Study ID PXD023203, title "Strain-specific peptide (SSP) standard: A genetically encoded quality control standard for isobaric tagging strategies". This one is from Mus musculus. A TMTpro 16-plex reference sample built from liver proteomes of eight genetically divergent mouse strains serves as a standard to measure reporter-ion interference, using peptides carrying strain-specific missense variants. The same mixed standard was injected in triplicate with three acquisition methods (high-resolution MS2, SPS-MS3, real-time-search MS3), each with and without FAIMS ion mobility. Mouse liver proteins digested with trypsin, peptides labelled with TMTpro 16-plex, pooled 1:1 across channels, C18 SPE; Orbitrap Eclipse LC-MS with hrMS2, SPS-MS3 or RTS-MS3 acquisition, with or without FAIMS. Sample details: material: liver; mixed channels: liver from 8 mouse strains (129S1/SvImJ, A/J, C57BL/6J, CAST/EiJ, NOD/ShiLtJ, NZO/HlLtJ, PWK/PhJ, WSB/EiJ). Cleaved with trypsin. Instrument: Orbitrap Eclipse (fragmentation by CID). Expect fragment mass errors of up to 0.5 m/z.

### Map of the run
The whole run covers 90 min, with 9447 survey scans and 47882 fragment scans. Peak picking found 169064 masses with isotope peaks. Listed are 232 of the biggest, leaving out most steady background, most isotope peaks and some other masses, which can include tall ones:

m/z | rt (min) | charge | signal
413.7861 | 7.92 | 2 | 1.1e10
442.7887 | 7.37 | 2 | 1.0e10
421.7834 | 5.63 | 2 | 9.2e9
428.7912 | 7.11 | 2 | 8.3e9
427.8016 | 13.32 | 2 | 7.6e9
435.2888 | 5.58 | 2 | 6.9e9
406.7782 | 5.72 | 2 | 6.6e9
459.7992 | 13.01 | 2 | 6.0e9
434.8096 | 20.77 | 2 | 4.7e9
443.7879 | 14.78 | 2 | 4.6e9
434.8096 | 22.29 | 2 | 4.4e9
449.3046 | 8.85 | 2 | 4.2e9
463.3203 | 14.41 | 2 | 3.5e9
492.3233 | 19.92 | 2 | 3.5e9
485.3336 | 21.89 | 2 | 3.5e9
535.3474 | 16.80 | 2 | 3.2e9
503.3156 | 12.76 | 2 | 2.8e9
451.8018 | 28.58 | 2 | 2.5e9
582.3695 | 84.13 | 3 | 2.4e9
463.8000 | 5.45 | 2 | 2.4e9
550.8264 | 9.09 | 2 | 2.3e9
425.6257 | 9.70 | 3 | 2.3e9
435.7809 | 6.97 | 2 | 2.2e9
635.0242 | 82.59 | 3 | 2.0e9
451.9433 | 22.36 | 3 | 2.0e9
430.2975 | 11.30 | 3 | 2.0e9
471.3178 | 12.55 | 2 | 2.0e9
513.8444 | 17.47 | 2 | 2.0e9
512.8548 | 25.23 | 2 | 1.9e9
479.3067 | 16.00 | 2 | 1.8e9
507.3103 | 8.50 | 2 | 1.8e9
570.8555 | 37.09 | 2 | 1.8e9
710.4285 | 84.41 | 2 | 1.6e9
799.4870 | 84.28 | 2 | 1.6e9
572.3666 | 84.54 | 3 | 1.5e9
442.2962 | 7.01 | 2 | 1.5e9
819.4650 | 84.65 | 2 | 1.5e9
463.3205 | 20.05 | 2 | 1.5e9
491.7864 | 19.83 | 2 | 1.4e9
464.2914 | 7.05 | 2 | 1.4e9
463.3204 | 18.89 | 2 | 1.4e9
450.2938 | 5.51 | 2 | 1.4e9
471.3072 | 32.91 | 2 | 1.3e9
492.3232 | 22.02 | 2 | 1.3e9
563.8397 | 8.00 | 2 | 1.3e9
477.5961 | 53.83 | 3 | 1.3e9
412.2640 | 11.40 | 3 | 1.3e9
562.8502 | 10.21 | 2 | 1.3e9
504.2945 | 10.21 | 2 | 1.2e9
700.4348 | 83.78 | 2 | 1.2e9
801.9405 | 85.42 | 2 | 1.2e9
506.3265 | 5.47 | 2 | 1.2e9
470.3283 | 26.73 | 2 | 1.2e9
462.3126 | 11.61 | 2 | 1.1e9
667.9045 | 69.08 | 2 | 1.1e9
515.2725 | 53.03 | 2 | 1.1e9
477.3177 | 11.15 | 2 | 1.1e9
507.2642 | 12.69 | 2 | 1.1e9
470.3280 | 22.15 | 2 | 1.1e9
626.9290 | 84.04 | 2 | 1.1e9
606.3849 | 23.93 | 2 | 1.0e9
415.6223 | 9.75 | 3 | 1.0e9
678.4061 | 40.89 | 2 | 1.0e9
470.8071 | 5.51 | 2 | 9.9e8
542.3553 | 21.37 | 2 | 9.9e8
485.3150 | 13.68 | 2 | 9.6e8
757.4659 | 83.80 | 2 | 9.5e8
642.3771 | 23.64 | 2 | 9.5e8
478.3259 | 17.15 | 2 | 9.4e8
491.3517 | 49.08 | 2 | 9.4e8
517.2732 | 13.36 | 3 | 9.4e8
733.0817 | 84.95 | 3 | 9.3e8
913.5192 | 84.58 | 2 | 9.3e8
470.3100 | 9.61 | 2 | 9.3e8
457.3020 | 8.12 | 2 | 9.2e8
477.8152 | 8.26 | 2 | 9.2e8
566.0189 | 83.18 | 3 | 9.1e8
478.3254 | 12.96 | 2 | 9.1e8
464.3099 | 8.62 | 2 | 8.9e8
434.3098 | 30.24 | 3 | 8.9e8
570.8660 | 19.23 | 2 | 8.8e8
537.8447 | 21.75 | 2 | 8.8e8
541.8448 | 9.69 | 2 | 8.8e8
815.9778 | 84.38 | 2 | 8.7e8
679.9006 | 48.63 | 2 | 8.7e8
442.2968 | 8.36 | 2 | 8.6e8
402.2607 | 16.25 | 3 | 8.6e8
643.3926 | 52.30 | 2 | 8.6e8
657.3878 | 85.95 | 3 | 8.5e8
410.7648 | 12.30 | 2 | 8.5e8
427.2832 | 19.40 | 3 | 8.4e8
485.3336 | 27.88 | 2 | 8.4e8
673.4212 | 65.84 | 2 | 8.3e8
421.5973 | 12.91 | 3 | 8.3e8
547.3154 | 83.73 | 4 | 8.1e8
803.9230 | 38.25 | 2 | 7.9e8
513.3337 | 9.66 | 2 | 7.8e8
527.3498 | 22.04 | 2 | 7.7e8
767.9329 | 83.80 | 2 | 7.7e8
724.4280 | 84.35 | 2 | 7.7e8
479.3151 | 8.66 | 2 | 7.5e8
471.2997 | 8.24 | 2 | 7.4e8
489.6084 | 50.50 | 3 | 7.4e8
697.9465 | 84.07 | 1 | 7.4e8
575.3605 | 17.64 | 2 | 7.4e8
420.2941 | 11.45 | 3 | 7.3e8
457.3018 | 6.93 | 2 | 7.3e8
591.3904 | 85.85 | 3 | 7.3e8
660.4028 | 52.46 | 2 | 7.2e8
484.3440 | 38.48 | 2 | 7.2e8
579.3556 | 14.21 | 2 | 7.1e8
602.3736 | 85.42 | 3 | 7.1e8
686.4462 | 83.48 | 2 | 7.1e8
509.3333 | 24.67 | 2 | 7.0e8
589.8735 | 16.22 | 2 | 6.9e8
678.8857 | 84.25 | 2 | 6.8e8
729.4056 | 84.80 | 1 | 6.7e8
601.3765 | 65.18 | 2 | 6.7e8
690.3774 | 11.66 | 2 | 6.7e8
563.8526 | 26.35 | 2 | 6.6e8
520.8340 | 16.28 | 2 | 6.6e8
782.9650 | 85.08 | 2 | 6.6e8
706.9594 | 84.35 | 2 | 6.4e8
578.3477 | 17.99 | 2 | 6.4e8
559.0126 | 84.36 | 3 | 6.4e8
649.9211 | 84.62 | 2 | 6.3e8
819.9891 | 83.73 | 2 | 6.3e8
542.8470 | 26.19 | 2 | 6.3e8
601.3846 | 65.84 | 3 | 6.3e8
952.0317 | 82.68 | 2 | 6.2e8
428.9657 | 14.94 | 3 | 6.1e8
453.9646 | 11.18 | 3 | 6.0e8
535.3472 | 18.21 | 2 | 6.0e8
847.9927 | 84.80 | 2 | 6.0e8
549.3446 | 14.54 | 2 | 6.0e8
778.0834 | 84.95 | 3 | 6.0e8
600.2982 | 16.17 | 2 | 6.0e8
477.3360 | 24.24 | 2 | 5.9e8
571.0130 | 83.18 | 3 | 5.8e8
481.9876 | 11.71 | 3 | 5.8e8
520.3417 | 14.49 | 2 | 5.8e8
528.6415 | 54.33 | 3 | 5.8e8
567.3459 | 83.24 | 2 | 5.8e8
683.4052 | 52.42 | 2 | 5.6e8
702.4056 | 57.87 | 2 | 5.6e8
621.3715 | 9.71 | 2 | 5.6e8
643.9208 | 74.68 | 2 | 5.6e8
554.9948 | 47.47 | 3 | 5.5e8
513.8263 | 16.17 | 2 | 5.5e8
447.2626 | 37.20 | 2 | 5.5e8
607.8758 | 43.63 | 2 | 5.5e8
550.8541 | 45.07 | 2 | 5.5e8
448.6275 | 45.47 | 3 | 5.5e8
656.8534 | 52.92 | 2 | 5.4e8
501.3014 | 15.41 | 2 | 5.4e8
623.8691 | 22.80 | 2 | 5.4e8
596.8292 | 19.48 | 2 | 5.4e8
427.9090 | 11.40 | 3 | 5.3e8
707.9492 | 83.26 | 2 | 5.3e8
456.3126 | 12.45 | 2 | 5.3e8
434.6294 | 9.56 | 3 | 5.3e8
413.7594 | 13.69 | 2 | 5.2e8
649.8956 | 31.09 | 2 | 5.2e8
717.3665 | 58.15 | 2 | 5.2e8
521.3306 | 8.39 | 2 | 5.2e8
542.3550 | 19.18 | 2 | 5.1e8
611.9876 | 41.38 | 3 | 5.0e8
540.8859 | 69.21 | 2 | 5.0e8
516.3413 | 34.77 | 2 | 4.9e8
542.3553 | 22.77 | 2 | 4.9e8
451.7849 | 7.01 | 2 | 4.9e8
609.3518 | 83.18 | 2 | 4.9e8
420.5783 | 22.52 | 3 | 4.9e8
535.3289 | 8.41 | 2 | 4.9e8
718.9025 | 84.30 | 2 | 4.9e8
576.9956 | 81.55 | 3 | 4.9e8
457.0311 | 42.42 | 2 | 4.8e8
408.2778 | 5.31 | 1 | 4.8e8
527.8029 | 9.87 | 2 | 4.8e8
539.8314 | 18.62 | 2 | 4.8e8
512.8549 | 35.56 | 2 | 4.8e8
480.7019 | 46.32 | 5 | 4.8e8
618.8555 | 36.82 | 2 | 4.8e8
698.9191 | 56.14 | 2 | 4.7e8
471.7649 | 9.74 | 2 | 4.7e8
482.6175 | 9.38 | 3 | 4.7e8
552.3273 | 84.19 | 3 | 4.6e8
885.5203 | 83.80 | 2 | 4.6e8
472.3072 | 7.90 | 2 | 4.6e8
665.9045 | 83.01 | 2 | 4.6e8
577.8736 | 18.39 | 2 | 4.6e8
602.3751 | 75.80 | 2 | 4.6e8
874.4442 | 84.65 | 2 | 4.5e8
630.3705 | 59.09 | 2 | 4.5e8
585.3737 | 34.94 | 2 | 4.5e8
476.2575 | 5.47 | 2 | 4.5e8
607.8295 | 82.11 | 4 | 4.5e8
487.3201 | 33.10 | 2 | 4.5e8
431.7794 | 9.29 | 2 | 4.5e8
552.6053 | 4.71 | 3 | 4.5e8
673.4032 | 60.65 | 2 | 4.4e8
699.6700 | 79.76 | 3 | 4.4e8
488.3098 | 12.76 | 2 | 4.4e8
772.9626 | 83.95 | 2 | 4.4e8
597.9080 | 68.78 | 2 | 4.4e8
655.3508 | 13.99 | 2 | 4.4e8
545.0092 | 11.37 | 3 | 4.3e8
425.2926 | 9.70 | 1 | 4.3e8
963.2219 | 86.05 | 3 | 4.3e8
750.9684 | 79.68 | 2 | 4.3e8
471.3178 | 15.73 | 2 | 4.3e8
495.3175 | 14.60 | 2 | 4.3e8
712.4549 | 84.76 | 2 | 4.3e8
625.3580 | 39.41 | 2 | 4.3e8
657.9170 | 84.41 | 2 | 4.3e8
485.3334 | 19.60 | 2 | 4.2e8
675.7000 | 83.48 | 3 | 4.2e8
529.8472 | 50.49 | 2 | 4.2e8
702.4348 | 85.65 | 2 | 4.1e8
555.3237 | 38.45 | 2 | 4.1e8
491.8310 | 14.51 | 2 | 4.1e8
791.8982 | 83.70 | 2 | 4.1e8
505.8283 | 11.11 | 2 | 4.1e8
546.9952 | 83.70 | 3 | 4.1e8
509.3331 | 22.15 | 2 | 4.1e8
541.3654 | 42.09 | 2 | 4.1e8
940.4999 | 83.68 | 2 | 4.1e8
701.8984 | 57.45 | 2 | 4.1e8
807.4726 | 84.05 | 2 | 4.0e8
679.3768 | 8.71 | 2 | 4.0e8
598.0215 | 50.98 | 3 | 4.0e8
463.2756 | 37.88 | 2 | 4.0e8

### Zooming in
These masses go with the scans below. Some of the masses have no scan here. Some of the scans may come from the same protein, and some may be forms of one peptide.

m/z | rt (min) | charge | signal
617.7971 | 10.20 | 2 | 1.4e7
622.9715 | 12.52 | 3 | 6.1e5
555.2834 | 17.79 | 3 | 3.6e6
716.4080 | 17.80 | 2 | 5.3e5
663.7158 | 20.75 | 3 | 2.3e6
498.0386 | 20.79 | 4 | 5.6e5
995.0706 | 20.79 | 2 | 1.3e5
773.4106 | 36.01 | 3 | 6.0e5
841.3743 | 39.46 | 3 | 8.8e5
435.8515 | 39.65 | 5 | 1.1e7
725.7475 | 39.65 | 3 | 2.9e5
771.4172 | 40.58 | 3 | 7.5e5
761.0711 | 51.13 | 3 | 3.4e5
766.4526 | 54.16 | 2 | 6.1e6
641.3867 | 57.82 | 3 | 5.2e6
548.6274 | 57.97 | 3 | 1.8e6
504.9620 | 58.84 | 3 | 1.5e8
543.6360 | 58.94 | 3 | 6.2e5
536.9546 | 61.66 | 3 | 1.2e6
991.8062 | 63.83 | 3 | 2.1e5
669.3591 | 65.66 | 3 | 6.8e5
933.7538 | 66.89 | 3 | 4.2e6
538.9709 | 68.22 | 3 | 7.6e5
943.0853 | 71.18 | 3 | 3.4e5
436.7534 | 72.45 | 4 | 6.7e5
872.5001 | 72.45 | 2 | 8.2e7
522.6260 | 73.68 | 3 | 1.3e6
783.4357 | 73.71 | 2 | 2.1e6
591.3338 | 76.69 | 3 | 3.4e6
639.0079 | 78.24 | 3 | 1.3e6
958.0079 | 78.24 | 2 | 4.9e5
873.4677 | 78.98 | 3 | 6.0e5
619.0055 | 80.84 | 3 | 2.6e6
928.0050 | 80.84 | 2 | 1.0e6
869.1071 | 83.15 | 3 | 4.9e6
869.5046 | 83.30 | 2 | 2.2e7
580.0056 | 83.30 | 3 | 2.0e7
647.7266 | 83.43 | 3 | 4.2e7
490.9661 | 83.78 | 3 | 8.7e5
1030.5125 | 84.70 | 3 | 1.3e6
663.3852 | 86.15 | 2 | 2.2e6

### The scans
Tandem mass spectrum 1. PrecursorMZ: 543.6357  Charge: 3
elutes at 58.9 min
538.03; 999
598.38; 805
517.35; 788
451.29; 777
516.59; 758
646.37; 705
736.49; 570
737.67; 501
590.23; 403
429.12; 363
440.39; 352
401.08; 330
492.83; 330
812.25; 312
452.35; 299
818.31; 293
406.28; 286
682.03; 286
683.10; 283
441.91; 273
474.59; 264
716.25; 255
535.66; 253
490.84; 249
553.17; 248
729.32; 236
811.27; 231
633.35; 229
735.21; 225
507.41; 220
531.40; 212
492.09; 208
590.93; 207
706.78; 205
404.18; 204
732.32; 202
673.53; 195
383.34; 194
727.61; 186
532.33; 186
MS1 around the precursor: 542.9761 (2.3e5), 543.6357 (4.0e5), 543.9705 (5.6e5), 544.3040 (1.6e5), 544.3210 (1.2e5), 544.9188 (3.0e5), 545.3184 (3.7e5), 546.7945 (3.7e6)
Likeliest peptide: [TMTpro]-VLETAEEIQHR
Posterior probability: 99%
Could also be: n/a
What each peak is: {"y3 +QHR": 440.39, "y4 +I": 553.17, "y6 +EE": 811.27, "y6++": 406.28, "y7++ +A": 441.91, "b1 +[TMTpro]-V": 404.18, "b2 +L": 517.35, "b3 +E": 646.37, "b5 +TA": 818.31, "b4-H2O": 729.32}

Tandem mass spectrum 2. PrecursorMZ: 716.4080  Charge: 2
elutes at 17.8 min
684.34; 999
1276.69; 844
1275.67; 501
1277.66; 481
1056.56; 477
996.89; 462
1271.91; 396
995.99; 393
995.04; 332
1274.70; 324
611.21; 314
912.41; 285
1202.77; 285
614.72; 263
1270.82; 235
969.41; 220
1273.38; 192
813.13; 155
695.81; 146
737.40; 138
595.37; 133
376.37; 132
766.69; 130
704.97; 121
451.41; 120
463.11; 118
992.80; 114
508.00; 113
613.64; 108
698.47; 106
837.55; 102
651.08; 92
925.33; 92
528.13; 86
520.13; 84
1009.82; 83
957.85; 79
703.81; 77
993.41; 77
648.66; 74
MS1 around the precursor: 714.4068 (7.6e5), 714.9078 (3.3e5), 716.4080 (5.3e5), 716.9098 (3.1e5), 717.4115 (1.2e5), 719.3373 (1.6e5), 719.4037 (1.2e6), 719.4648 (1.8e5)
Likeliest peptide: [TMTpro]-ASGPGYSGK[TMTpro]
Posterior probability: 80%
Could also be: n/a
What each peak is: {"y1 +K[TMTpro]": 451.41, "y3 +SG": 595.37, "y6 +PGY": 912.41, "y7 +G": 969.41, "y8 +S": 1056.56, "b1 +[TMTpro]-A": 376.37, "b2 +S": 463.11, "b3 +G": 520.13, "b6 +PGY": 837.55}

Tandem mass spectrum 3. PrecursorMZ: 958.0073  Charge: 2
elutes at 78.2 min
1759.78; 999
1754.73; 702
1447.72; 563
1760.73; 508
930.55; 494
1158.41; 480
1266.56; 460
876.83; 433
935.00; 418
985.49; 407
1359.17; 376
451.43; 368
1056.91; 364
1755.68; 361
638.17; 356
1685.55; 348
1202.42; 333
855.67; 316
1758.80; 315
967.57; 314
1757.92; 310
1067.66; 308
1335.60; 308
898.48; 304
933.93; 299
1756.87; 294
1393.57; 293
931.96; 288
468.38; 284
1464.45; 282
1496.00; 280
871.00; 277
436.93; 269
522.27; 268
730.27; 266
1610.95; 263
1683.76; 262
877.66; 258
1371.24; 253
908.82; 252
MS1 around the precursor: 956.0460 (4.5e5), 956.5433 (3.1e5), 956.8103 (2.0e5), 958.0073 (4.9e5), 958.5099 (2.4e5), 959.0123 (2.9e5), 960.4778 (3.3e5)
Likeliest peptide: [TMTpro]-YYVAESFNDAK[TMTpro]
Posterior probability: 99%
Could also be: n/a
What each peak is: {"y1 +K[TMTpro]": 451.43, "y2 +A": 522.27, "y5 +FND": 898.48, "y6 +S": 985.49, "y10": 1447.72, "b1 +[TMTpro]-Y": 468.38, "b3 +YV": 730.27, "b5 +AE": 930.55, "b9": 1393.57}

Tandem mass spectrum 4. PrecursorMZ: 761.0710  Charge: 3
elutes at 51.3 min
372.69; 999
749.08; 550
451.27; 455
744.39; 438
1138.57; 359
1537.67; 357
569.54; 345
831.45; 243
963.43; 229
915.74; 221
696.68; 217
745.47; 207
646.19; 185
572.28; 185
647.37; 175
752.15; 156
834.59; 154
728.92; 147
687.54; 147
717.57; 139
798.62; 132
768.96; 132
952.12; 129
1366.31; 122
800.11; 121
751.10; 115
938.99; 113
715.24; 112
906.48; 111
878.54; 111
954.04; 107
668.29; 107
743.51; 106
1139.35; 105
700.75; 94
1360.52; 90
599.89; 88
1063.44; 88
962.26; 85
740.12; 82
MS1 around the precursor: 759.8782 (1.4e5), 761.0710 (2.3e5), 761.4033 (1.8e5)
Likeliest peptide: [TMTpro]-AELGM[Oxidation]NDSPSQSPPVK[TMTpro]
Posterior probability: 90%
Could also be: n/a
What each peak is: {"y1 +K[TMTpro]": 451.27, "y4 +PPV": 744.39, "y4++": 372.69, "y5 +S": 831.45, "y8++ +PSQ": 572.28, "b8": 1138.57, "b8++": 569.54, "b12": 1537.67, "b15++ +PPV": 915.74, "y4 iso1": 745.47}

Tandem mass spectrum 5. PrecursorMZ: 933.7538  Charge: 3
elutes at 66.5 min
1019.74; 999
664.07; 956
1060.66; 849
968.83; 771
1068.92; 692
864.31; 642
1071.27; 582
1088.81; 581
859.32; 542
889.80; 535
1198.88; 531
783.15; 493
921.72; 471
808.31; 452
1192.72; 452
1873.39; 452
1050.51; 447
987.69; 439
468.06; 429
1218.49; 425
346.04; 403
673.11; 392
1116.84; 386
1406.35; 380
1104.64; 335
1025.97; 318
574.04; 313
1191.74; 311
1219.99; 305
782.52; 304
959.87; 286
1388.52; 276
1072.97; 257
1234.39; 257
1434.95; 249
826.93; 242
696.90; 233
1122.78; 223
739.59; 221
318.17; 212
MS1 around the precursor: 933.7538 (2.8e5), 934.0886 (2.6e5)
Likeliest peptide: [TMTpro]-GFGDGYNGYGGGPGGGNFGGSPGYGGGR
Posterior probability: 60%
Could also be: n/a
What each peak is: {"y4": 346.04, "y10": 864.31, "y16++": 696.90, "y19++ +GGG": 783.15, "y27++": 1219.99, "b12": 1406.35, "b18++": 968.83, "b21++ +GGS": 1068.92, "b12-H2O": 1388.52, "b18-H2O++ or b18-NH3++": 959.87, "b24-H2O++ or b9-NH3": 1218.49}

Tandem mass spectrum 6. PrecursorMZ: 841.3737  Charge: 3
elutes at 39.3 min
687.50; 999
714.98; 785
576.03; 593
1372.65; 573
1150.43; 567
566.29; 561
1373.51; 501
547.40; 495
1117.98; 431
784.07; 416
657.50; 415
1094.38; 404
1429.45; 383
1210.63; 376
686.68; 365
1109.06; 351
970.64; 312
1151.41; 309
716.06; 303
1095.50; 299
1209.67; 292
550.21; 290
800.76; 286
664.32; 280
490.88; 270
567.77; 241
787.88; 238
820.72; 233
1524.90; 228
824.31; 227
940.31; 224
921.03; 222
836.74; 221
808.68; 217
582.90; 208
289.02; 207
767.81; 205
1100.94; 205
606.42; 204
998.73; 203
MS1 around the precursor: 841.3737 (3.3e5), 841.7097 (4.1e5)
Likeliest peptide: [TMTpro]-NMGGPYGGGNYGPGGS[Formyl]GGSGGYGGR
Posterior probability: 25%
Could also be: [TMTpro]-NMGGPYGGGNYGPGGSGGS[Formyl]GGYGGR - 15%
The peaks do not settle the modification site.
What each peak is for the first candidate: {"y3 +GGR": 289.02, "y6 +GGY": 566.29, "y13++": 547.40, "y14 +G": 1150.43, "y14++": 576.03, "y15++ +Y": 657.50, "b2 +[TMTpro]-NM": 550.21, "b4 +GG": 664.32, "b10": 1209.67, "b11 +Y": 1372.65, "b15++": 820.72, "y21-H2O++": 921.03, "y14 iso1": 1151.41, "b11 iso1": 1373.51}

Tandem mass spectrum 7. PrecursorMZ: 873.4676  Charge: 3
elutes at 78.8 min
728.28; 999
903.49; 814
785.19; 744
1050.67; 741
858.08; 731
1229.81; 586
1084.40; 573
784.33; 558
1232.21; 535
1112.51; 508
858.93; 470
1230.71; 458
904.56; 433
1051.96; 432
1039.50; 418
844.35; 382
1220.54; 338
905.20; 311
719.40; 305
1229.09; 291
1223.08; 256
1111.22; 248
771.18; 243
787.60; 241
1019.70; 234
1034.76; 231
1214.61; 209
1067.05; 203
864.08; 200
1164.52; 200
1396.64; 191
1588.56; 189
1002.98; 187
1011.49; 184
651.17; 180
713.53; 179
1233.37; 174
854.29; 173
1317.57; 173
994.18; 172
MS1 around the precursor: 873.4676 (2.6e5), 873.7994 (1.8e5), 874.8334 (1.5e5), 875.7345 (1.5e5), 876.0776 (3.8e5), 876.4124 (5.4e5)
Likeliest peptide: [TMTpro]-THAC[Carbamidomethyl]YEHNHIFPLLEK[TMTpro] at M+1
Posterior probability: 85%
Could also be: n/a
What each peak is: {"y5": 903.49, "y6 +F": 1050.67, "y8++ +HI": 651.17, "y13++": 1002.98, "b8": 1317.57, "b9++ +H": 728.28, "b10++ +I": 784.33, "b11++ +F": 858.08, "b14++ +PLL": 1019.70, "b15++ +E": 1084.40, "y5 iso1": 904.56}

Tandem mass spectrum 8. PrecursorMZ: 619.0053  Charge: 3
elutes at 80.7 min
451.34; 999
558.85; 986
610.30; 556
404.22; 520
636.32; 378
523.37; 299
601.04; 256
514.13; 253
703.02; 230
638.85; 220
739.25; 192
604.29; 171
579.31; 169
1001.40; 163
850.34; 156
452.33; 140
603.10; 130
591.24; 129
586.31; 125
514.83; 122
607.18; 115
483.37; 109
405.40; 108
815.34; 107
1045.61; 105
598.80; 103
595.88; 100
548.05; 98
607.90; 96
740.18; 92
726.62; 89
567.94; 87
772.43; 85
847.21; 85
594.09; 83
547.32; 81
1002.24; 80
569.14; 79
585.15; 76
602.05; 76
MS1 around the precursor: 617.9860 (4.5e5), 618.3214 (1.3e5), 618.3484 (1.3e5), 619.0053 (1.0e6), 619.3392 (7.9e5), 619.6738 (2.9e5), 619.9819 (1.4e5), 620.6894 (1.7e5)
Likeliest peptide: [TMTpro]-VPGAWTEACGQK[TMTpro]
Posterior probability: 99%
Could also be: n/a
What each peak is: {"y1 +K[TMTpro]": 451.34, "y2 +Q": 579.31, "y3 +G": 636.32, "y4 +C": 739.25, "y11++": 726.62, "b1 +[TMTpro]-V": 404.22, "b5": 815.34, "b7 +TE": 1045.61, "b7++": 523.37, "b8++ +A": 558.85, "b9++ +C": 610.30, "b10++ +G": 638.85, "b11++ +Q": 703.02, "b1 iso1": 405.40, "y1 iso1": 452.33, "y4 iso1": 740.18}

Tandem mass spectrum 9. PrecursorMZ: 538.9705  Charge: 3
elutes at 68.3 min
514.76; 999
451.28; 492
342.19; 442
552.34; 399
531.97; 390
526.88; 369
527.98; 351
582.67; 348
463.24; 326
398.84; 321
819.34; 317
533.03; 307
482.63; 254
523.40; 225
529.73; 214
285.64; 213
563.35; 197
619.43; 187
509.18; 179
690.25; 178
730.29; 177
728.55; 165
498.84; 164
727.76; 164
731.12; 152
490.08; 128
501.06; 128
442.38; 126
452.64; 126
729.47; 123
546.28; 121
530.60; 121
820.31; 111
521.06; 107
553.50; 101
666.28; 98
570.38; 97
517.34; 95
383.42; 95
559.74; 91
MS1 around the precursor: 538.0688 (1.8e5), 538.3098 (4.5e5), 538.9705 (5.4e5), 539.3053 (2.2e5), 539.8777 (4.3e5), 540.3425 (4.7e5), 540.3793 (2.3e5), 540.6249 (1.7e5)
Likeliest peptide: [TMTpro]-HQLLEAEMLAR
Posterior probability: 99%
Could also be: n/a
What each peak is: {"y5": 619.43, "y6 +A": 690.25, "y7 +E": 819.34, "y9++ +LL": 523.40, "b1 +[TMTpro]-H": 442.38, "b2 +Q": 570.38, "b2++": 285.64, "b4++ +LL": 398.84, "b5++ +E": 463.24, "b6++ +A": 498.84, "b7++ +E": 563.35, "b2-H2O": 552.34, "b3-NH3": 666.28, "b3++ or y3-NH3": 342.19, "b2-H2O iso1": 553.50, "y7 iso1": 820.31}

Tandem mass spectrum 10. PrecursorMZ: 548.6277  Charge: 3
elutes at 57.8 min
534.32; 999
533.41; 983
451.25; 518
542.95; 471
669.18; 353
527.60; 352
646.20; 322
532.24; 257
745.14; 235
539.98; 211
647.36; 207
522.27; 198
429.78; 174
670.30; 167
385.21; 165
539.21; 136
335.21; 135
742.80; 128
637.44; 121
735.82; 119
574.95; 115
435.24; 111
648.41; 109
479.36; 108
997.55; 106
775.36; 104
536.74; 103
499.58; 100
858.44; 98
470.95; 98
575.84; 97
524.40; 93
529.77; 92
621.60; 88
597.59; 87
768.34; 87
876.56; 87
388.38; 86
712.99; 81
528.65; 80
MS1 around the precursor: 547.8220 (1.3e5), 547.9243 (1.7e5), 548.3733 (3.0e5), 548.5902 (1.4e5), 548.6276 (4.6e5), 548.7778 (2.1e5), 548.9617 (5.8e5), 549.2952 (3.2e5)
Likeliest peptide: [TMTpro]-NDIGATVHELS[Formyl]R
Posterior probability: 85%
Could also be: n/a
What each peak is: {"y4": 532.24, "y5++ +H": 335.21, "y6 +V": 768.34, "y7++ +T": 435.24, "y8++ +A": 470.95, "y9 +G": 997.55, "y9++": 499.58, "b2 +[TMTpro]-ND": 534.32, "b5 +IGA": 775.36, "b6 +T": 876.56, "b9++ +VHE": 621.60, "b6-H2O": 858.44, "b6-H2O++": 429.78, "b7-H2O++": 479.36, "y5 or b10-H2O++": 669.18, "precursor-H2O+++": 542.95}

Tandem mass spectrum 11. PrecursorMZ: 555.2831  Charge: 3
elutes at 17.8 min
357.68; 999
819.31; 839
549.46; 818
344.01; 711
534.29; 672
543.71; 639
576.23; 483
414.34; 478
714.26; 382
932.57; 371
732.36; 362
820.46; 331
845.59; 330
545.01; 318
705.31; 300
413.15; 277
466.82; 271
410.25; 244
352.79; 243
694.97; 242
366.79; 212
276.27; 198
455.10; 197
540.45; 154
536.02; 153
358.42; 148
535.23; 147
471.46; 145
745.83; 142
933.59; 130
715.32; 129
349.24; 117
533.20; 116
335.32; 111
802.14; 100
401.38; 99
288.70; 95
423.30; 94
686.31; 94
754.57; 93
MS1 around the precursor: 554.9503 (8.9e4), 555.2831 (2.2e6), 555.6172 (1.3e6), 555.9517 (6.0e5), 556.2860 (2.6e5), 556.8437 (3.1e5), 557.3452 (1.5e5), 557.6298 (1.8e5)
Likeliest peptide: [TMTpro]-S[Formyl]NPTLNEYHTR
Posterior probability: 85%
Could also be: n/a
What each peak is: {"y2 +TR": 276.27, "y3 +H": 413.15, "y4 +Y": 576.23, "y4++": 288.70, "y5 +E": 705.31, "y6 +N": 819.31, "y6++": 410.25, "y7 +L": 932.57, "y7++": 466.82, "b2 +[TMTpro]-S[Formyl]N": 534.29, "b4 +PT": 732.36, "b4++": 366.79, "b5 +L": 845.59, "b5++": 423.30, "b7++ +NE": 545.01, "b9++ +YH": 694.97, "b10++ +T": 745.83, "b5-H2O++": 414.34, "b6-H2O++": 471.46, "b9-NH3++ or b9-H2O++": 686.31, "precursor-H2O+++": 549.46, "b2 iso1": 535.23, "y6 iso1": 820.46, "y7 iso1": 933.59}

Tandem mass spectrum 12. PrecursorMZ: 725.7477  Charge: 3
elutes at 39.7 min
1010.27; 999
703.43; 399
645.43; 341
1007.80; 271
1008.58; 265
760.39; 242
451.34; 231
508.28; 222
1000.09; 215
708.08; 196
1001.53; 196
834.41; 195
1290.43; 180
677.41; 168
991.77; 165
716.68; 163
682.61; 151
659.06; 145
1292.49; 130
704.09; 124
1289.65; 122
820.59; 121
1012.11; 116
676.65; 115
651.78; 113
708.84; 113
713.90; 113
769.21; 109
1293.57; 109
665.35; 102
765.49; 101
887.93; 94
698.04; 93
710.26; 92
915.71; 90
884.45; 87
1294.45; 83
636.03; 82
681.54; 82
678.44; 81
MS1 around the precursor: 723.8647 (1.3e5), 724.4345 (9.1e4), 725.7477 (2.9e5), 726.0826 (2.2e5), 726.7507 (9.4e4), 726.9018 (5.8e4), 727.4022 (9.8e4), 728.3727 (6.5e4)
Likeliest peptide: [TMTpro]-PHVNVGTIGHVDHGK[TMTpro]
Posterior probability: 99%
Could also be: n/a
What each peak is: {"y1 +K[TMTpro]": 451.34, "y2 +G": 508.28, "y3 +H": 645.43, "y4 +D": 760.39, "y14++": 887.93, "b10++": 659.06, "y11-H2O++": 703.43, "b13++ or b5-NH3": 834.41}

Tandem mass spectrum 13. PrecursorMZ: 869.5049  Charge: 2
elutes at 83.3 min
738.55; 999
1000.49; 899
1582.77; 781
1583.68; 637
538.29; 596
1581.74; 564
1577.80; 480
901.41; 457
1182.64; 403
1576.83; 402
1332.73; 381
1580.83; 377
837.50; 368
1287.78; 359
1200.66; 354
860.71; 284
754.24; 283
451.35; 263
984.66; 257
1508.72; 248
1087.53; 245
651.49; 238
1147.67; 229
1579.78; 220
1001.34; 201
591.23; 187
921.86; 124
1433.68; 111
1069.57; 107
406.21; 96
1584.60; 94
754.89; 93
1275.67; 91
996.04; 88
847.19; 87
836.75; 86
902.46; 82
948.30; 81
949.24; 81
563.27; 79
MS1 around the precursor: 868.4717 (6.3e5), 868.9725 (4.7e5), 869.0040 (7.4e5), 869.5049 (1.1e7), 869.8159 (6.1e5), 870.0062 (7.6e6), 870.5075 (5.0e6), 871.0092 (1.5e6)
Likeliest peptide: [TMTpro]-TGQYFVSISK[TMTpro]
Posterior probability: 99%
Could also be: n/a
What each peak is: {"y1 +K[TMTpro]": 451.35, "y2 +S": 538.29, "y3 +I": 651.49, "y4 +S": 738.55, "y5 +V": 837.50, "y6 +F": 984.66, "y7 +Y": 1147.67, "y8 +Q": 1275.67, "y9 +G": 1332.73, "b1 +[TMTpro]-T": 406.21, "b3 +GQ": 591.23, "b5 +YF": 901.41, "b6 +V": 1000.49, "b7 +S": 1087.53, "b8 +I": 1200.66, "b9 +S": 1287.78, "b7-H2O": 1069.57, "b8-H2O": 1182.64, "a3": 563.27, "precursor-H2O++": 860.71, "b5 iso1": 902.46, "b6 iso1": 1001.34}

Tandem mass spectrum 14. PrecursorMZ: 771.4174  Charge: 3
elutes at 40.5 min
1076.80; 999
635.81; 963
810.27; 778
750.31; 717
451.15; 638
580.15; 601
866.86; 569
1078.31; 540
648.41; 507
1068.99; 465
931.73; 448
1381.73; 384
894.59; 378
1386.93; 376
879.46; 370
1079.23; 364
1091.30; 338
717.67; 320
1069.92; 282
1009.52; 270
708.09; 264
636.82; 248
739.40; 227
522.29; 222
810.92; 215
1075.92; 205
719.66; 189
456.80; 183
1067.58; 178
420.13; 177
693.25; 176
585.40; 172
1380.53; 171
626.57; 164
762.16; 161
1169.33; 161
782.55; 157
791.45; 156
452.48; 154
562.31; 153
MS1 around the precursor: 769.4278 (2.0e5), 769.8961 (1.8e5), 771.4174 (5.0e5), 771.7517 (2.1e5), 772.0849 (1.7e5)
Likeliest peptide: [TMTpro]-RPQPEEGATYEGIQ[Deamidated]K[TMTpro]
Posterior probability: 99%
Could also be: n/a
What each peak is: {"y1 +K[TMTpro]": 451.15, "y2 +Q[Deamidated]": 580.15, "y3 +I": 693.25, "y4 +G": 750.31, "y5 +E": 879.46, "b5++": 456.80, "b8 +EGA": 1169.33, "b8++": 585.40, "b9++ +T": 635.81, "b10++ +Y": 717.67, "b12++ +EG": 810.27, "b13++ +I": 866.86, "b14++ +Q[Deamidated]": 931.73, "y2-H2O": 562.31}

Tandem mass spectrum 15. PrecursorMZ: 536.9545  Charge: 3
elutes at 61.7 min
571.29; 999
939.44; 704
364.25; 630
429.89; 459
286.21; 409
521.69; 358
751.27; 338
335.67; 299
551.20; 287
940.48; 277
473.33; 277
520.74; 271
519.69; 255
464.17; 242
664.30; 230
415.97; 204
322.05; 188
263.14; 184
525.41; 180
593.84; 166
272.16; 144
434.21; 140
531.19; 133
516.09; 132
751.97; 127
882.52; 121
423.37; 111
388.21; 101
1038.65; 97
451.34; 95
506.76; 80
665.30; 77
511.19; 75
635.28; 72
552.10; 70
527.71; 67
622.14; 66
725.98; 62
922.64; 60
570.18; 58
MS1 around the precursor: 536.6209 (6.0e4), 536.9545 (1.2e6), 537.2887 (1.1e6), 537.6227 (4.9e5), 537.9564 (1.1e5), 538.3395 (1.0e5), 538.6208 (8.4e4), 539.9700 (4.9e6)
Likeliest peptide: [TMTpro]-T[Formyl]HVGMSIQTFR
Posterior probability: 90%
Could also be: n/a
What each peak is: {"y2 +FR": 322.05, "y4 +QT": 551.20, "y5 +I": 664.30, "y6 +S": 751.27, "y7 +M": 882.52, "y8 +G": 939.44, "y9++ +V": 519.69, "b1 +[TMTpro]-T[Formyl]": 434.21, "b2 +H": 571.29, "b2++": 286.21, "b3++ +V": 335.67, "b4++ +G": 364.25, "b5++ +M": 429.89, "b6++ +S": 473.33, "b8++ +IQ": 593.84, "b6-H2O++": 464.17, "b7-H2O++": 520.74, "b9-H2O++": 635.28, "precursor-H2O+++": 531.19, "y4 iso1": 552.10, "y5 iso1": 665.30, "y8 iso1": 940.48}

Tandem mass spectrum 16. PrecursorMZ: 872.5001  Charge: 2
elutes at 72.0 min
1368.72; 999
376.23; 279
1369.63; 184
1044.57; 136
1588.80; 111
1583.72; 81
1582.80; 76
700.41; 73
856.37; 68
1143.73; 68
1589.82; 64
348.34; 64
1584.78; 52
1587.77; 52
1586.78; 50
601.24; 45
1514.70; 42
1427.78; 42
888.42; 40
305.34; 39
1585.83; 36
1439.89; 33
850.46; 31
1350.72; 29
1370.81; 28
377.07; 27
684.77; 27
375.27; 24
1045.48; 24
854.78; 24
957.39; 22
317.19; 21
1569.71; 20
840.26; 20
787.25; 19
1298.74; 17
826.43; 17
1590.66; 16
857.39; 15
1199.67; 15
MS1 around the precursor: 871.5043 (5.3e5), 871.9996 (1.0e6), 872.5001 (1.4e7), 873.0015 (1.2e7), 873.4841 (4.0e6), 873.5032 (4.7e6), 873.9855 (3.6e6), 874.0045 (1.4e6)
Likeliest peptide: [TMTpro]-APQVSTPTLVEAAR
Posterior probability: 99%
Could also be: n/a
What each peak is: {"y3 +AAR": 317.19, "y8": 856.37, "y9 +T": 957.39, "y10 +S": 1044.57, "y11 +V": 1143.73, "y13 +PQ": 1368.72, "y13++": 684.77, "b1 +[TMTpro]-A": 376.23, "b3 +PQ": 601.24, "b4 +V": 700.41, "b6 +ST": 888.42, "b9 +PTL": 1199.67, "b10 +V": 1298.74, "b11 +E": 1427.78, "b13 +AA": 1569.71, "y13-H2O": 1350.72, "a1": 348.34, "b1 iso1": 377.07, "y8 iso1": 857.39, "y10 iso1": 1045.48, "y13 iso1": 1369.63}

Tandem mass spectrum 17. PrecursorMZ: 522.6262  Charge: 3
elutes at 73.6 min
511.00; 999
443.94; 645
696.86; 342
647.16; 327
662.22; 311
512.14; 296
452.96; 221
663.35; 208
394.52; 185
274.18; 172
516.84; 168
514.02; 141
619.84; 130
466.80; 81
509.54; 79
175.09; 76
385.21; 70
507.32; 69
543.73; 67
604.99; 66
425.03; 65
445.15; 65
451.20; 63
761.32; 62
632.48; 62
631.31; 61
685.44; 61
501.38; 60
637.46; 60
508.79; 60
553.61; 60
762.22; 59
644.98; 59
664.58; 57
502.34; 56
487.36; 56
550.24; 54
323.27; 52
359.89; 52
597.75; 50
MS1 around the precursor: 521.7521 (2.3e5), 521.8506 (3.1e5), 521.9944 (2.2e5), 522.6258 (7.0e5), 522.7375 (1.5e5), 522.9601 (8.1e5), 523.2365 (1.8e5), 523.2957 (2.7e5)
Likeliest peptide: [TMTpro]-LAAASSVC[Carbamidomethyl]EVVR
Posterior probability: 90%
Could also be: n/a
What each peak is: {"y1 +R": 175.09, "y2 +V": 274.18, "y5 +C[Carbamidomethyl]EV": 662.22, "y6 +V": 761.32, "b4": 631.31, "b7++ +SSV": 452.96, "b10++ +C[Carbamidomethyl]EV": 647.16, "b11++ +V": 696.86, "b6-H2O++": 394.52, "b7-H2O++": 443.94, "precursor-H2O+++": 516.84}

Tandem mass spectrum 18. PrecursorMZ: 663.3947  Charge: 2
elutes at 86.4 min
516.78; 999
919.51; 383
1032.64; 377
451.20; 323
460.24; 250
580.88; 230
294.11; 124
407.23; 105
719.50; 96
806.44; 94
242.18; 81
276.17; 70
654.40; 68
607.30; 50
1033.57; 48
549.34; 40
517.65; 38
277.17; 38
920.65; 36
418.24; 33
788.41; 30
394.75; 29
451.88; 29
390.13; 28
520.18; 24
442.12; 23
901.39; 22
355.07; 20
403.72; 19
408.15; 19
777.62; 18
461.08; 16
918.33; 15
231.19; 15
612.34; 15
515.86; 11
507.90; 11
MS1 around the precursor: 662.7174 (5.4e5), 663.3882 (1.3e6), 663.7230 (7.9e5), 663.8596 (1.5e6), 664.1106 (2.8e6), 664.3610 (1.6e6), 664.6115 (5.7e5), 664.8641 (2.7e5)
Likeliest peptide: [TMTpro]-LMGLSILQF
Posterior probability: 99%
Could also be: n/a
What each peak is: {"y2 +QF": 294.11, "y3 +L": 407.23, "y4 +I": 520.18, "y5 +S": 607.30, "b1 +[TMTpro]-L": 418.24, "b2 +M": 549.34, "b4 +GL": 719.50, "b5 +S": 806.44, "b6 +I": 919.51, "b7 +L": 1032.64, "y2-H2O": 276.17, "b5-H2O": 788.41, "b6-H2O": 901.39, "precursor-H2O++": 654.40, "y3 iso1": 408.15, "b6 iso1": 920.65, "b7 iso1": 1033.57}

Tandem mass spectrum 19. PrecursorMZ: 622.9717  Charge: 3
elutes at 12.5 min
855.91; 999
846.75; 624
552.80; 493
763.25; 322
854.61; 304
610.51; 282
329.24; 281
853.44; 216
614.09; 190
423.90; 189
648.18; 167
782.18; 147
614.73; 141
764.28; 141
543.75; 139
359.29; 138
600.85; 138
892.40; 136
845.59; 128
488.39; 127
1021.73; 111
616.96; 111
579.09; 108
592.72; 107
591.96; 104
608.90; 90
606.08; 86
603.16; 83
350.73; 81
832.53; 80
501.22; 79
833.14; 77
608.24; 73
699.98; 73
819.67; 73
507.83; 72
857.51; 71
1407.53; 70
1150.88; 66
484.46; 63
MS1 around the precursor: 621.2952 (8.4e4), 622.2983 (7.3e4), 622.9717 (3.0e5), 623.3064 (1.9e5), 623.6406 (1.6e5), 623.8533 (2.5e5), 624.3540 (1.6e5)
Likeliest peptide: [TMTpro]-TLEDEEEQERER
Posterior probability: 99%
Could also be: n/a
What each peak is: {"y5++": 359.29, "y6++ +E": 423.90, "y7++ +E": 488.39, "y8++ +E": 552.80, "y9++ +D": 610.51, "b3 +[TMTpro]-TLE": 648.18, "b4 +D": 763.25, "b5 +E": 892.40, "b9": 1407.53, "b10++ +R": 782.18, "b11++ +E": 846.75, "y8-H2O++": 543.75, "b2-H2O": 501.22, "precursor-H2O+++": 616.96, "b4 iso1": 764.28}

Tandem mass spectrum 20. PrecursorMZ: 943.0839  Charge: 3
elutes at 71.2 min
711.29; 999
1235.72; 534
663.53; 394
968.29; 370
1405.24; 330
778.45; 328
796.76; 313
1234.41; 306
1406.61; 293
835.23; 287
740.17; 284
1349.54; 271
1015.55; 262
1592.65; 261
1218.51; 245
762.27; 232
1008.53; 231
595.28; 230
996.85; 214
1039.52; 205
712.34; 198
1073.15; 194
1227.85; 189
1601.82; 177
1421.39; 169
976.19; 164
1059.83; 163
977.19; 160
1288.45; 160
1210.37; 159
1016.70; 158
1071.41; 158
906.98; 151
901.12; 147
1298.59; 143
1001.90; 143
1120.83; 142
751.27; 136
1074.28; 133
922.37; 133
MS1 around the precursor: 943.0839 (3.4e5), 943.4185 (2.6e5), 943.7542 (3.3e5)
Likeliest peptide: [TMTpro]-GFGDGYNGYGGGPGGGNFGGS[Formyl]PGYGGGR
Posterior probability: 40%
Could also be: n/a
What each peak is: {"y7": 663.53, "y8 +S[Formyl]": 778.45, "y9 +G": 835.23, "y11 +FG": 1039.52, "y13 +GN": 1210.37, "y16++ +PGG": 711.29, "y17++ +G": 740.17, "y19 +GG": 1592.65, "y19++": 796.76, "y21++ +GY": 906.98, "b7": 1015.55, "b9 +GY": 1235.72, "b11 +GG": 1349.54, "b12 +G": 1406.61, "b18++": 968.29, "b19++ +G": 996.85, "b26++": 1298.59, "b9-NH3": 1218.51, "b7 iso1": 1016.70}

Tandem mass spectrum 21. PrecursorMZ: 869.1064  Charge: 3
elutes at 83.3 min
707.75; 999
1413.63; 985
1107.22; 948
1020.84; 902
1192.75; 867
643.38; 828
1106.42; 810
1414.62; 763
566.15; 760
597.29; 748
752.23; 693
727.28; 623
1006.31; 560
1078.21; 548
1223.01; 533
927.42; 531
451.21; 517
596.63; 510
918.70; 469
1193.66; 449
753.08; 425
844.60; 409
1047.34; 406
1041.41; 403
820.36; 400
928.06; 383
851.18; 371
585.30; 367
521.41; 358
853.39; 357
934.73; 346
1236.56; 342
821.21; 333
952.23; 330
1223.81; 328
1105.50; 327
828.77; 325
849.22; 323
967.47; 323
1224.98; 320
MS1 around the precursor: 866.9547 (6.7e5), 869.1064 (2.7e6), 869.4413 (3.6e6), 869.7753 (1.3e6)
Likeliest peptide: [TMTpro]-WHVWQQDEPQSQWDK[TMTpro]
Posterior probability: 99%
Could also be: n/a
What each peak is: {"y1 +K[TMTpro]": 451.21, "y2 +D": 566.15, "y3 +W": 752.23, "y5 +SQ": 967.47, "y7++ +PQ": 597.29, "b3 +[TMTpro]-WHV": 727.28, "b5 +WQ": 1041.41, "b5++": 521.41, "b6++ +Q": 585.30, "b8 +DE": 1413.63, "b8++": 707.75, "b10++ +PQ": 820.36, "b12++ +SQ": 927.42, "b13++ +W": 1020.84, "b14++ +D": 1078.21, "y3 iso1": 753.08, "b8 iso1": 1414.62}

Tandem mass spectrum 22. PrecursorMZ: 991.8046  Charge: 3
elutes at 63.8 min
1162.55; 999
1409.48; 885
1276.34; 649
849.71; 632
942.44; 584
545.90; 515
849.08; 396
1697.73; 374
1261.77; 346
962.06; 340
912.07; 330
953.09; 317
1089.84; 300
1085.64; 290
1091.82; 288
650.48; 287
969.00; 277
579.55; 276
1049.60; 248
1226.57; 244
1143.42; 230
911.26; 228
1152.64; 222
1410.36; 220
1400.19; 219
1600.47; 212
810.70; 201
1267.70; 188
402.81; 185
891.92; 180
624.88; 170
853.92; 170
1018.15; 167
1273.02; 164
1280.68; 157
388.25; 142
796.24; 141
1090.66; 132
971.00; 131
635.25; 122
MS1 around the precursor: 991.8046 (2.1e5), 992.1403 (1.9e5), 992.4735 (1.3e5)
Likeliest peptide: [TMTpro]-RVEDQSAWPSMDDDEEEAGAK[TMTpro]
Posterior probability: 99%
Could also be: n/a
What each peak is: {"y3 +GAK[TMTpro]": 579.55, "y4 +A": 650.48, "y8": 1152.64, "y9 +D": 1267.70, "y13": 1697.73, "y13++": 849.71, "y14++ +W": 942.44, "y17++ +QSA": 1085.64, "y18++ +D": 1143.42, "b4++": 402.81, "b7++ +QSA": 545.90, "b11++": 796.24, "b12++ +D": 853.92, "b13++ +D": 911.26, "b17++": 1162.55, "b19++ +AG": 1226.57, "b20++ +A": 1261.77, "b14++ or y15-H2O++": 969.00}

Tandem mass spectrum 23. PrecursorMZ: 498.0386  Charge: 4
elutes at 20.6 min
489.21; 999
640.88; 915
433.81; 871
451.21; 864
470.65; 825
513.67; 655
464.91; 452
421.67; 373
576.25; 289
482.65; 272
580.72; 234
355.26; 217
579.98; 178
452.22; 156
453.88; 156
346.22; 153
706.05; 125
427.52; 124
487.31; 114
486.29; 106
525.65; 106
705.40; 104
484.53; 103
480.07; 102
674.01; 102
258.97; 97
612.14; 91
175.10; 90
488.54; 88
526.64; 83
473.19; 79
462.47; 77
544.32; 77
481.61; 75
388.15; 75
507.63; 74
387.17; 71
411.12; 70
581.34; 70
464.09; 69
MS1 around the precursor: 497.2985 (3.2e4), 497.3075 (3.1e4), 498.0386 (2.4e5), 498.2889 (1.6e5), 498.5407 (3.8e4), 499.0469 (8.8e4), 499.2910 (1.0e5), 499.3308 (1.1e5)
Likeliest peptide: [TMTpro]-EK[TMTpro]PSTEEEK[TMTpro]
Posterior probability: 99%
Could also be: n/a
What each peak is: {"y1 +K[TMTpro]": 451.21, "y2 +E": 579.98, "y3++ +E": 355.26, "y5++ +TE": 470.65, "y6++ +S": 513.67, "b2++ +[TMTpro]-EK[TMTpro]": 433.81, "b4++ +PS": 525.65, "b5++ +T": 576.25, "b6++ +E": 640.88, "b7++ +E": 705.40, "y1 iso1": 452.22}

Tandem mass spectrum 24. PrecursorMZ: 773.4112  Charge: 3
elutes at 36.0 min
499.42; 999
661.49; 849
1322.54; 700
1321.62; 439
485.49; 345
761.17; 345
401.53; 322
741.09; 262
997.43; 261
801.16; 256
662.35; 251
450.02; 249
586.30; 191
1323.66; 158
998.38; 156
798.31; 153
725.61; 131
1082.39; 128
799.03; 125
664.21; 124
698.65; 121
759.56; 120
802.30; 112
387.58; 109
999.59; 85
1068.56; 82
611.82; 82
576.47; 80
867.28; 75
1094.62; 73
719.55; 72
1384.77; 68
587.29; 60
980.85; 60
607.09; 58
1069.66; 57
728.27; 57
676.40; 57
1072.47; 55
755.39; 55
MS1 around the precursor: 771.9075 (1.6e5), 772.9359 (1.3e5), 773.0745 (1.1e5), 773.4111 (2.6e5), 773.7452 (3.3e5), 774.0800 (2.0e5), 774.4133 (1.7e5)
Likeliest peptide: [TMTpro]-GSGTGHPVPGVAQAPDSPAGVR
Posterior probability: 99%
Could also be: n/a
What each peak is: {"y6": 586.30, "y8 +PD": 798.31, "y11 +AQA": 1068.56, "y16++": 759.56, "b5": 664.21, "b6++ +H": 401.53, "b7++ +P": 450.02, "b9 +VP": 1094.62, "b10++ +G": 576.47, "b13++ +VAQ": 725.61, "b14++ +A": 761.17, "b16++ +PD": 867.28, "b21++": 1072.47, "b8++ or y10++": 499.42, "y14++ or b12++": 661.49, "y10 or b8": 997.43, "y14 or b12": 1321.62, "y6 iso1": 587.29, "y11 iso1": 1069.66}

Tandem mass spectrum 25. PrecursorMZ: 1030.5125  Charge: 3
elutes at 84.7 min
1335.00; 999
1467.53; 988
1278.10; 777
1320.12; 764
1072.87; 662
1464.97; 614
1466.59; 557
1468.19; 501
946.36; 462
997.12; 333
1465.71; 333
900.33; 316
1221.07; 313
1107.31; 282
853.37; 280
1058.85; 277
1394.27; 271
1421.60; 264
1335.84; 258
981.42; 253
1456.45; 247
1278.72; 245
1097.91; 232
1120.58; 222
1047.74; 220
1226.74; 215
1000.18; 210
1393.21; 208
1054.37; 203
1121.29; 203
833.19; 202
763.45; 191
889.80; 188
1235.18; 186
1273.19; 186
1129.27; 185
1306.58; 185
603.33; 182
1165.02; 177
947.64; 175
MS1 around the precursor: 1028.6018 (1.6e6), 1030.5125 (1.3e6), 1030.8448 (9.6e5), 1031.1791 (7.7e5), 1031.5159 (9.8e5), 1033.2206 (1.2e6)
Likeliest peptide: [TMTpro]-DDNPSLPPFERPEAEAMCTSFK[TMTpro]
Posterior probability: 70%
Could also be: n/a
What each peak is: {"y16++": 1072.87, "y17++ +L": 1129.27, "y19++ +PS": 1221.07, "y20++ +N": 1278.10, "b6": 946.36, "b13++": 900.33, "b15++ +AE": 1000.18, "b21++": 1320.12}

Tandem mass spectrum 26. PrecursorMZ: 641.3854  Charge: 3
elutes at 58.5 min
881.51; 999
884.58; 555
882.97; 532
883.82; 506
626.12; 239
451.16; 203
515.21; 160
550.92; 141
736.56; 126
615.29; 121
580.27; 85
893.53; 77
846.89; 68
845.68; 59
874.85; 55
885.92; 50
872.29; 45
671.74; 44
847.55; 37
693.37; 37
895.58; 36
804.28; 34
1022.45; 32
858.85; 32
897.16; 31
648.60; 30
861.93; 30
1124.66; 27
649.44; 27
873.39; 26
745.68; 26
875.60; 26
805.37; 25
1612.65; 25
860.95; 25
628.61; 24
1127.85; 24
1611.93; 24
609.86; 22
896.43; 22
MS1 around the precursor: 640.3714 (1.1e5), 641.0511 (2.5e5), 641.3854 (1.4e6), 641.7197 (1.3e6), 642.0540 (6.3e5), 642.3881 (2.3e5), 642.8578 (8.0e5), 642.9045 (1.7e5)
Likeliest peptide: [TMTpro]-K[TMTpro]YEAT[Formyl]LEK[TMTpro]
Posterior probability: 90%
Could also be: n/a
What each peak is: {"y1 +K[TMTpro]": 451.16, "y2 +E": 580.27, "y3 +L": 693.37, "y5 +AT[Formyl]": 893.53, "y6 +E": 1022.45, "b3++ +[TMTpro]-K[TMTpro]YE": 515.21, "b4++ +A": 550.92, "b5++ +T[Formyl]": 615.29, "b6++ +L": 671.74, "b7++ +E": 736.56}

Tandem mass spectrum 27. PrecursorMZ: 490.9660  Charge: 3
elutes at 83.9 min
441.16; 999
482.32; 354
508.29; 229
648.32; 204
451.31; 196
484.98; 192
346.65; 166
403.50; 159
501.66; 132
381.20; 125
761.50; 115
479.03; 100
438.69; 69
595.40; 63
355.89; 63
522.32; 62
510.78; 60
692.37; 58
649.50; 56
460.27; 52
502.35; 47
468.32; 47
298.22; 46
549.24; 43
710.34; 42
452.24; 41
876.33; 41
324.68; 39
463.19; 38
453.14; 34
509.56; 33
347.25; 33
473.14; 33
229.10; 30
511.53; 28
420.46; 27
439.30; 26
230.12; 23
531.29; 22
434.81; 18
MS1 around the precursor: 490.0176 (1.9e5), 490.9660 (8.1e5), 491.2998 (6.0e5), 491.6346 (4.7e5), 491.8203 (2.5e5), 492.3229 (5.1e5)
Likeliest peptide: [TMTpro]-IMVLDSGK[TMTpro]
Posterior probability: 99%
Could also be: n/a
What each peak is: {"y1 +K[TMTpro]": 451.31, "y2 +G": 508.29, "y3 +S": 595.40, "y3++": 298.22, "y4 +D": 710.34, "y4++": 355.89, "b2 +[TMTpro]-IM": 549.24, "b3 +V": 648.32, "b4 +L": 761.50, "b4++": 381.20, "b5 +D": 876.33, "b5++": 438.69, "b6++ +S": 482.32, "b7++ +G": 510.78, "y4-H2O": 692.37, "y4-H2O++": 346.65, "b2-H2O": 531.29, "b7-H2O++": 501.66, "y5-H2O++ or y5-NH3++": 403.50, "precursor-H2O+++": 484.98, "y1 iso1": 452.24, "b3 iso1": 649.50}

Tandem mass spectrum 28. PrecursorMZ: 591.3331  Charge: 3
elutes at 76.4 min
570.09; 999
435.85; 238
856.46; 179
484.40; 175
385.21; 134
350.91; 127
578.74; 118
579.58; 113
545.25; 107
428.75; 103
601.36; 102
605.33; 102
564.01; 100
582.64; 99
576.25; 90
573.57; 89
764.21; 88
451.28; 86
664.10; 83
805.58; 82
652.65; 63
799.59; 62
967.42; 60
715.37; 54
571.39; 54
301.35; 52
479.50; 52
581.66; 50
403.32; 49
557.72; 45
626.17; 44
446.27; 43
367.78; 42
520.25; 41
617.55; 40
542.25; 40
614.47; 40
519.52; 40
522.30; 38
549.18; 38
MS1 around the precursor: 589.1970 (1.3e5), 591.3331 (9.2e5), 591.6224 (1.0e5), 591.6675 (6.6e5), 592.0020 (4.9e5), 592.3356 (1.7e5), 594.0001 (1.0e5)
Likeliest peptide: [TMTpro]-APQVS[Formyl]TPTLVEAAR
Posterior probability: 25%
Could also be: [TMTpro]-APQVST[Formyl]PTLVEAAR - 15%
The peaks do not settle the modification site.
What each peak is for the first candidate: {"y4": 446.27, "y5 +V": 545.25, "y8 +PTL": 856.46, "y8++": 428.75, "y9++ +T": 479.50, "b3 +[TMTpro]-APQ": 601.36, "b4++ +V": 350.91, "b8++": 557.72, "b9++ +L": 614.47, "b10++ +V": 664.10, "b12++ +EA": 764.21, "b13++ +A": 799.59, "b9-H2O++": 605.33}

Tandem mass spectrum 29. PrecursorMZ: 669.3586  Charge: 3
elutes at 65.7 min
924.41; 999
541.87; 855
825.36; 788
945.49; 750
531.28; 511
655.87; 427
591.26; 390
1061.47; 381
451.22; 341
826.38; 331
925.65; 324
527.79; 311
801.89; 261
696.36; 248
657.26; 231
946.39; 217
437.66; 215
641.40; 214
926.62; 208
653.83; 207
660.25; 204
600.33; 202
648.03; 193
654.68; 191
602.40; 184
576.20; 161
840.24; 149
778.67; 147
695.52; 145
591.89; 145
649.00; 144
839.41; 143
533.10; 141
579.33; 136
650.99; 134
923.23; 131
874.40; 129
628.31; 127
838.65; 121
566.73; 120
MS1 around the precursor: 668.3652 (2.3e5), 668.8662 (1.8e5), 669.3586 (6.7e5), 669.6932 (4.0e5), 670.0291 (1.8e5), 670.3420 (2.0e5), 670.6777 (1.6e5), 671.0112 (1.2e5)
Likeliest peptide: [TMTpro]-GITINAAHVEYS[Formyl]TAAR
Posterior probability: 45%
Could also be: [TMTpro]-GITINAAHVEYST[Formyl]AAR - 40%
The peaks do not settle the modification site.
What each peak is for the first candidate: {"y6": 696.36, "y7 +E": 825.36, "y8 +V": 924.41, "y9 +H": 1061.47, "y9++": 531.28, "y10++ +A": 566.73, "y11++ +A": 602.40, "b3 +[TMTpro]-GIT": 576.20, "b6 +INA": 874.40, "b7 +A": 945.49, "b8++ +H": 541.87, "b9++ +V": 591.26, "b10++ +E": 655.87, "y5 or b8-H2O++": 533.10, "y7 iso1": 826.38, "b7 iso1": 946.39}

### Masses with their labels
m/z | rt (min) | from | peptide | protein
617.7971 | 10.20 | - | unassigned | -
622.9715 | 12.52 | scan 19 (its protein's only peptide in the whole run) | [TMTpro]-TLEDEEEQERER | Lad1 (rests on one peptide)
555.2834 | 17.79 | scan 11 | [TMTpro]-S[Formyl]NPTLNEYHTR | Apoa1
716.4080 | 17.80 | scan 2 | [TMTpro]-ASGPGYSGK[TMTpro] (uncertain) | Nat8f2, if the peptide is right
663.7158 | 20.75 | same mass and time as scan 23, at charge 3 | [TMTpro]-EK[TMTpro]PSTEEEK[TMTpro] | Slc39a7
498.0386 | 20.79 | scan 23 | [TMTpro]-EK[TMTpro]PSTEEEK[TMTpro] | Slc39a7
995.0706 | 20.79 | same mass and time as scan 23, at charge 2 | [TMTpro]-EK[TMTpro]PSTEEEK[TMTpro] | Slc39a7
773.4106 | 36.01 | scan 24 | [TMTpro]-GSGTGHPVPGVAQAPDSPAGVR | Sntb1
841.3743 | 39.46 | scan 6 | [TMTpro]-NMGGPYGGGNYGPGGS[Formyl]GGSGGYGGR (only a guess) | Hnrnpa2b1, if the peptide is right
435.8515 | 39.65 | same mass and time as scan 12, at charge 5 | [TMTpro]-PHVNVGTIGHVDHGK[TMTpro] | Tufm
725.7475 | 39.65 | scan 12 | [TMTpro]-PHVNVGTIGHVDHGK[TMTpro] | Tufm
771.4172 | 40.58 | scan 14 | [TMTpro]-RPQPEEGATYEGIQ[Deamidated]K[TMTpro] | Aldh1l1
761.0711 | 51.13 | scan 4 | [TMTpro]-AELGM[Oxidation]NDSPSQSPPVK[TMTpro] | Acss2
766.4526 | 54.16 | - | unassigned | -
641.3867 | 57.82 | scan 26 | [TMTpro]-K[TMTpro]YEAT[Formyl]LEK[TMTpro] | Alb
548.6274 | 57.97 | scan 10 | [TMTpro]-NDIGATVHELS[Formyl]R | Pah
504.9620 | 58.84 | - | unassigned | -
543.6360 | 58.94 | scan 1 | [TMTpro]-VLETAEEIQHR | Spta1
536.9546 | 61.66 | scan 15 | [TMTpro]-T[Formyl]HVGMSIQTFR | Aldh1l1
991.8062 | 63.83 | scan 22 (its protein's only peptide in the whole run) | [TMTpro]-RVEDQSAWPSMDDDEEEAGAK[TMTpro] | Tmem115 (rests on one peptide)
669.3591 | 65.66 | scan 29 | [TMTpro]-GITINAAHVEYS[Formyl]TAAR (site uncertain) | Tufm
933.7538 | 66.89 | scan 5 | [TMTpro]-GFGDGYNGYGGGPGGGNFGGSPGYGGGR (uncertain) | Hnrnpa2b1, if the peptide is right
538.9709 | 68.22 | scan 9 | [TMTpro]-HQLLEAEMLAR | Spta1
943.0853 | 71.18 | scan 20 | [TMTpro]-GFGDGYNGYGGGPGGGNFGGS[Formyl]PGYGGGR (only a guess) | Hnrnpa2b1, if the peptide is right
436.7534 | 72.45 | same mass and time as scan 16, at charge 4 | [TMTpro]-APQVSTPTLVEAAR | Alb
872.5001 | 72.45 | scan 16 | [TMTpro]-APQVSTPTLVEAAR | Alb
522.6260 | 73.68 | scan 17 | [TMTpro]-LAAASSVC[Carbamidomethyl]EVVR | Gckr
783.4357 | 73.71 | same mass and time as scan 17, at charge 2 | [TMTpro]-LAAASSVC[Carbamidomethyl]EVVR | Gckr
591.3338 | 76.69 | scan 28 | [TMTpro]-APQVS[Formyl]TPTLVEAAR (only a guess) | Alb, if the peptide is right
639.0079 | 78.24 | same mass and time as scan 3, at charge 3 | [TMTpro]-YYVAESFNDAK[TMTpro] | Pah
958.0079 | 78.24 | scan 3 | [TMTpro]-YYVAESFNDAK[TMTpro] | Pah
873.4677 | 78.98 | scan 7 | [TMTpro]-THAC[Carbamidomethyl]YEHNHIFPLLEK[TMTpro] at M+1 | Pah
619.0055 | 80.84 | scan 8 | [TMTpro]-VPGAWTEACGQK[TMTpro] | Aldh1l1
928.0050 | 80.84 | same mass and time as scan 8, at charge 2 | [TMTpro]-VPGAWTEACGQK[TMTpro] | Aldh1l1
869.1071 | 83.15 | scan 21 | [TMTpro]-WHVWQQDEPQSQWDK[TMTpro] | Apoa1
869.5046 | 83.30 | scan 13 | [TMTpro]-TGQYFVSISK[TMTpro] | Nat8f2
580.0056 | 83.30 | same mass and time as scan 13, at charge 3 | [TMTpro]-TGQYFVSISK[TMTpro] | Nat8f2
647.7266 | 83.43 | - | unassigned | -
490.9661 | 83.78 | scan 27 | [TMTpro]-IMVLDSGK[TMTpro] | Abcc2
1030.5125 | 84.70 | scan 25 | [TMTpro]-DDNPSLPPFERPEAEAMCTSFK[TMTpro] (uncertain) | Alb, if the peptide is right
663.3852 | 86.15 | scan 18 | [TMTpro]-LMGLSILQF | Nat8f2

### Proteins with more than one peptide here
- Scans 1 and 9: 2 peptides of Spectrin alpha chain, erythrocytic 1 (Spta1, P08032). These scans cover residues 16-26 and 1647-1657 of its 2415 residues.
- Scans 3, 7 and 10: 3 peptides of Phenylalanine-4-hydroxylase (Pah, P16331). These scans cover residues 100-111, 200-215 and 386-396 of its 453 residues.
- Scans 8, 14 and 15: 3 peptides of Cytosolic 10-formyltetrahydrofolate dehydrogenase (Aldh1l1, Q8R0Y6). These scans cover residues 191-205, 230-241 and 521-531 of its 902 residues.
- Scans 11 and 21: 2 peptides of Apolipoprotein A-I (Apoa1, Q00623). These scans cover residues 19-33 and 206-216 of its 264 residues.
- Scans 12 and 29: 2 peptides of Elongation factor Tu, mitochondrial (Tufm, Q8BFR5). These scans cover residues 56-70 and 105-120 of its 452 residues.
- Scans 13 and 18: 2 peptides of N-acetyltransferase family 8 member 2 (Nat8f2, Q8CHQ9). These scans cover residues 195-204 and 206-214 of its 238 residues. Scan 2 may belong here too.
- Scans 16 and 26: 2 peptides of Albumin (Alb, P07724). These scans cover residues 376-383 and 439-452 of its 608 residues. Scans 25 and 28 may belong here too.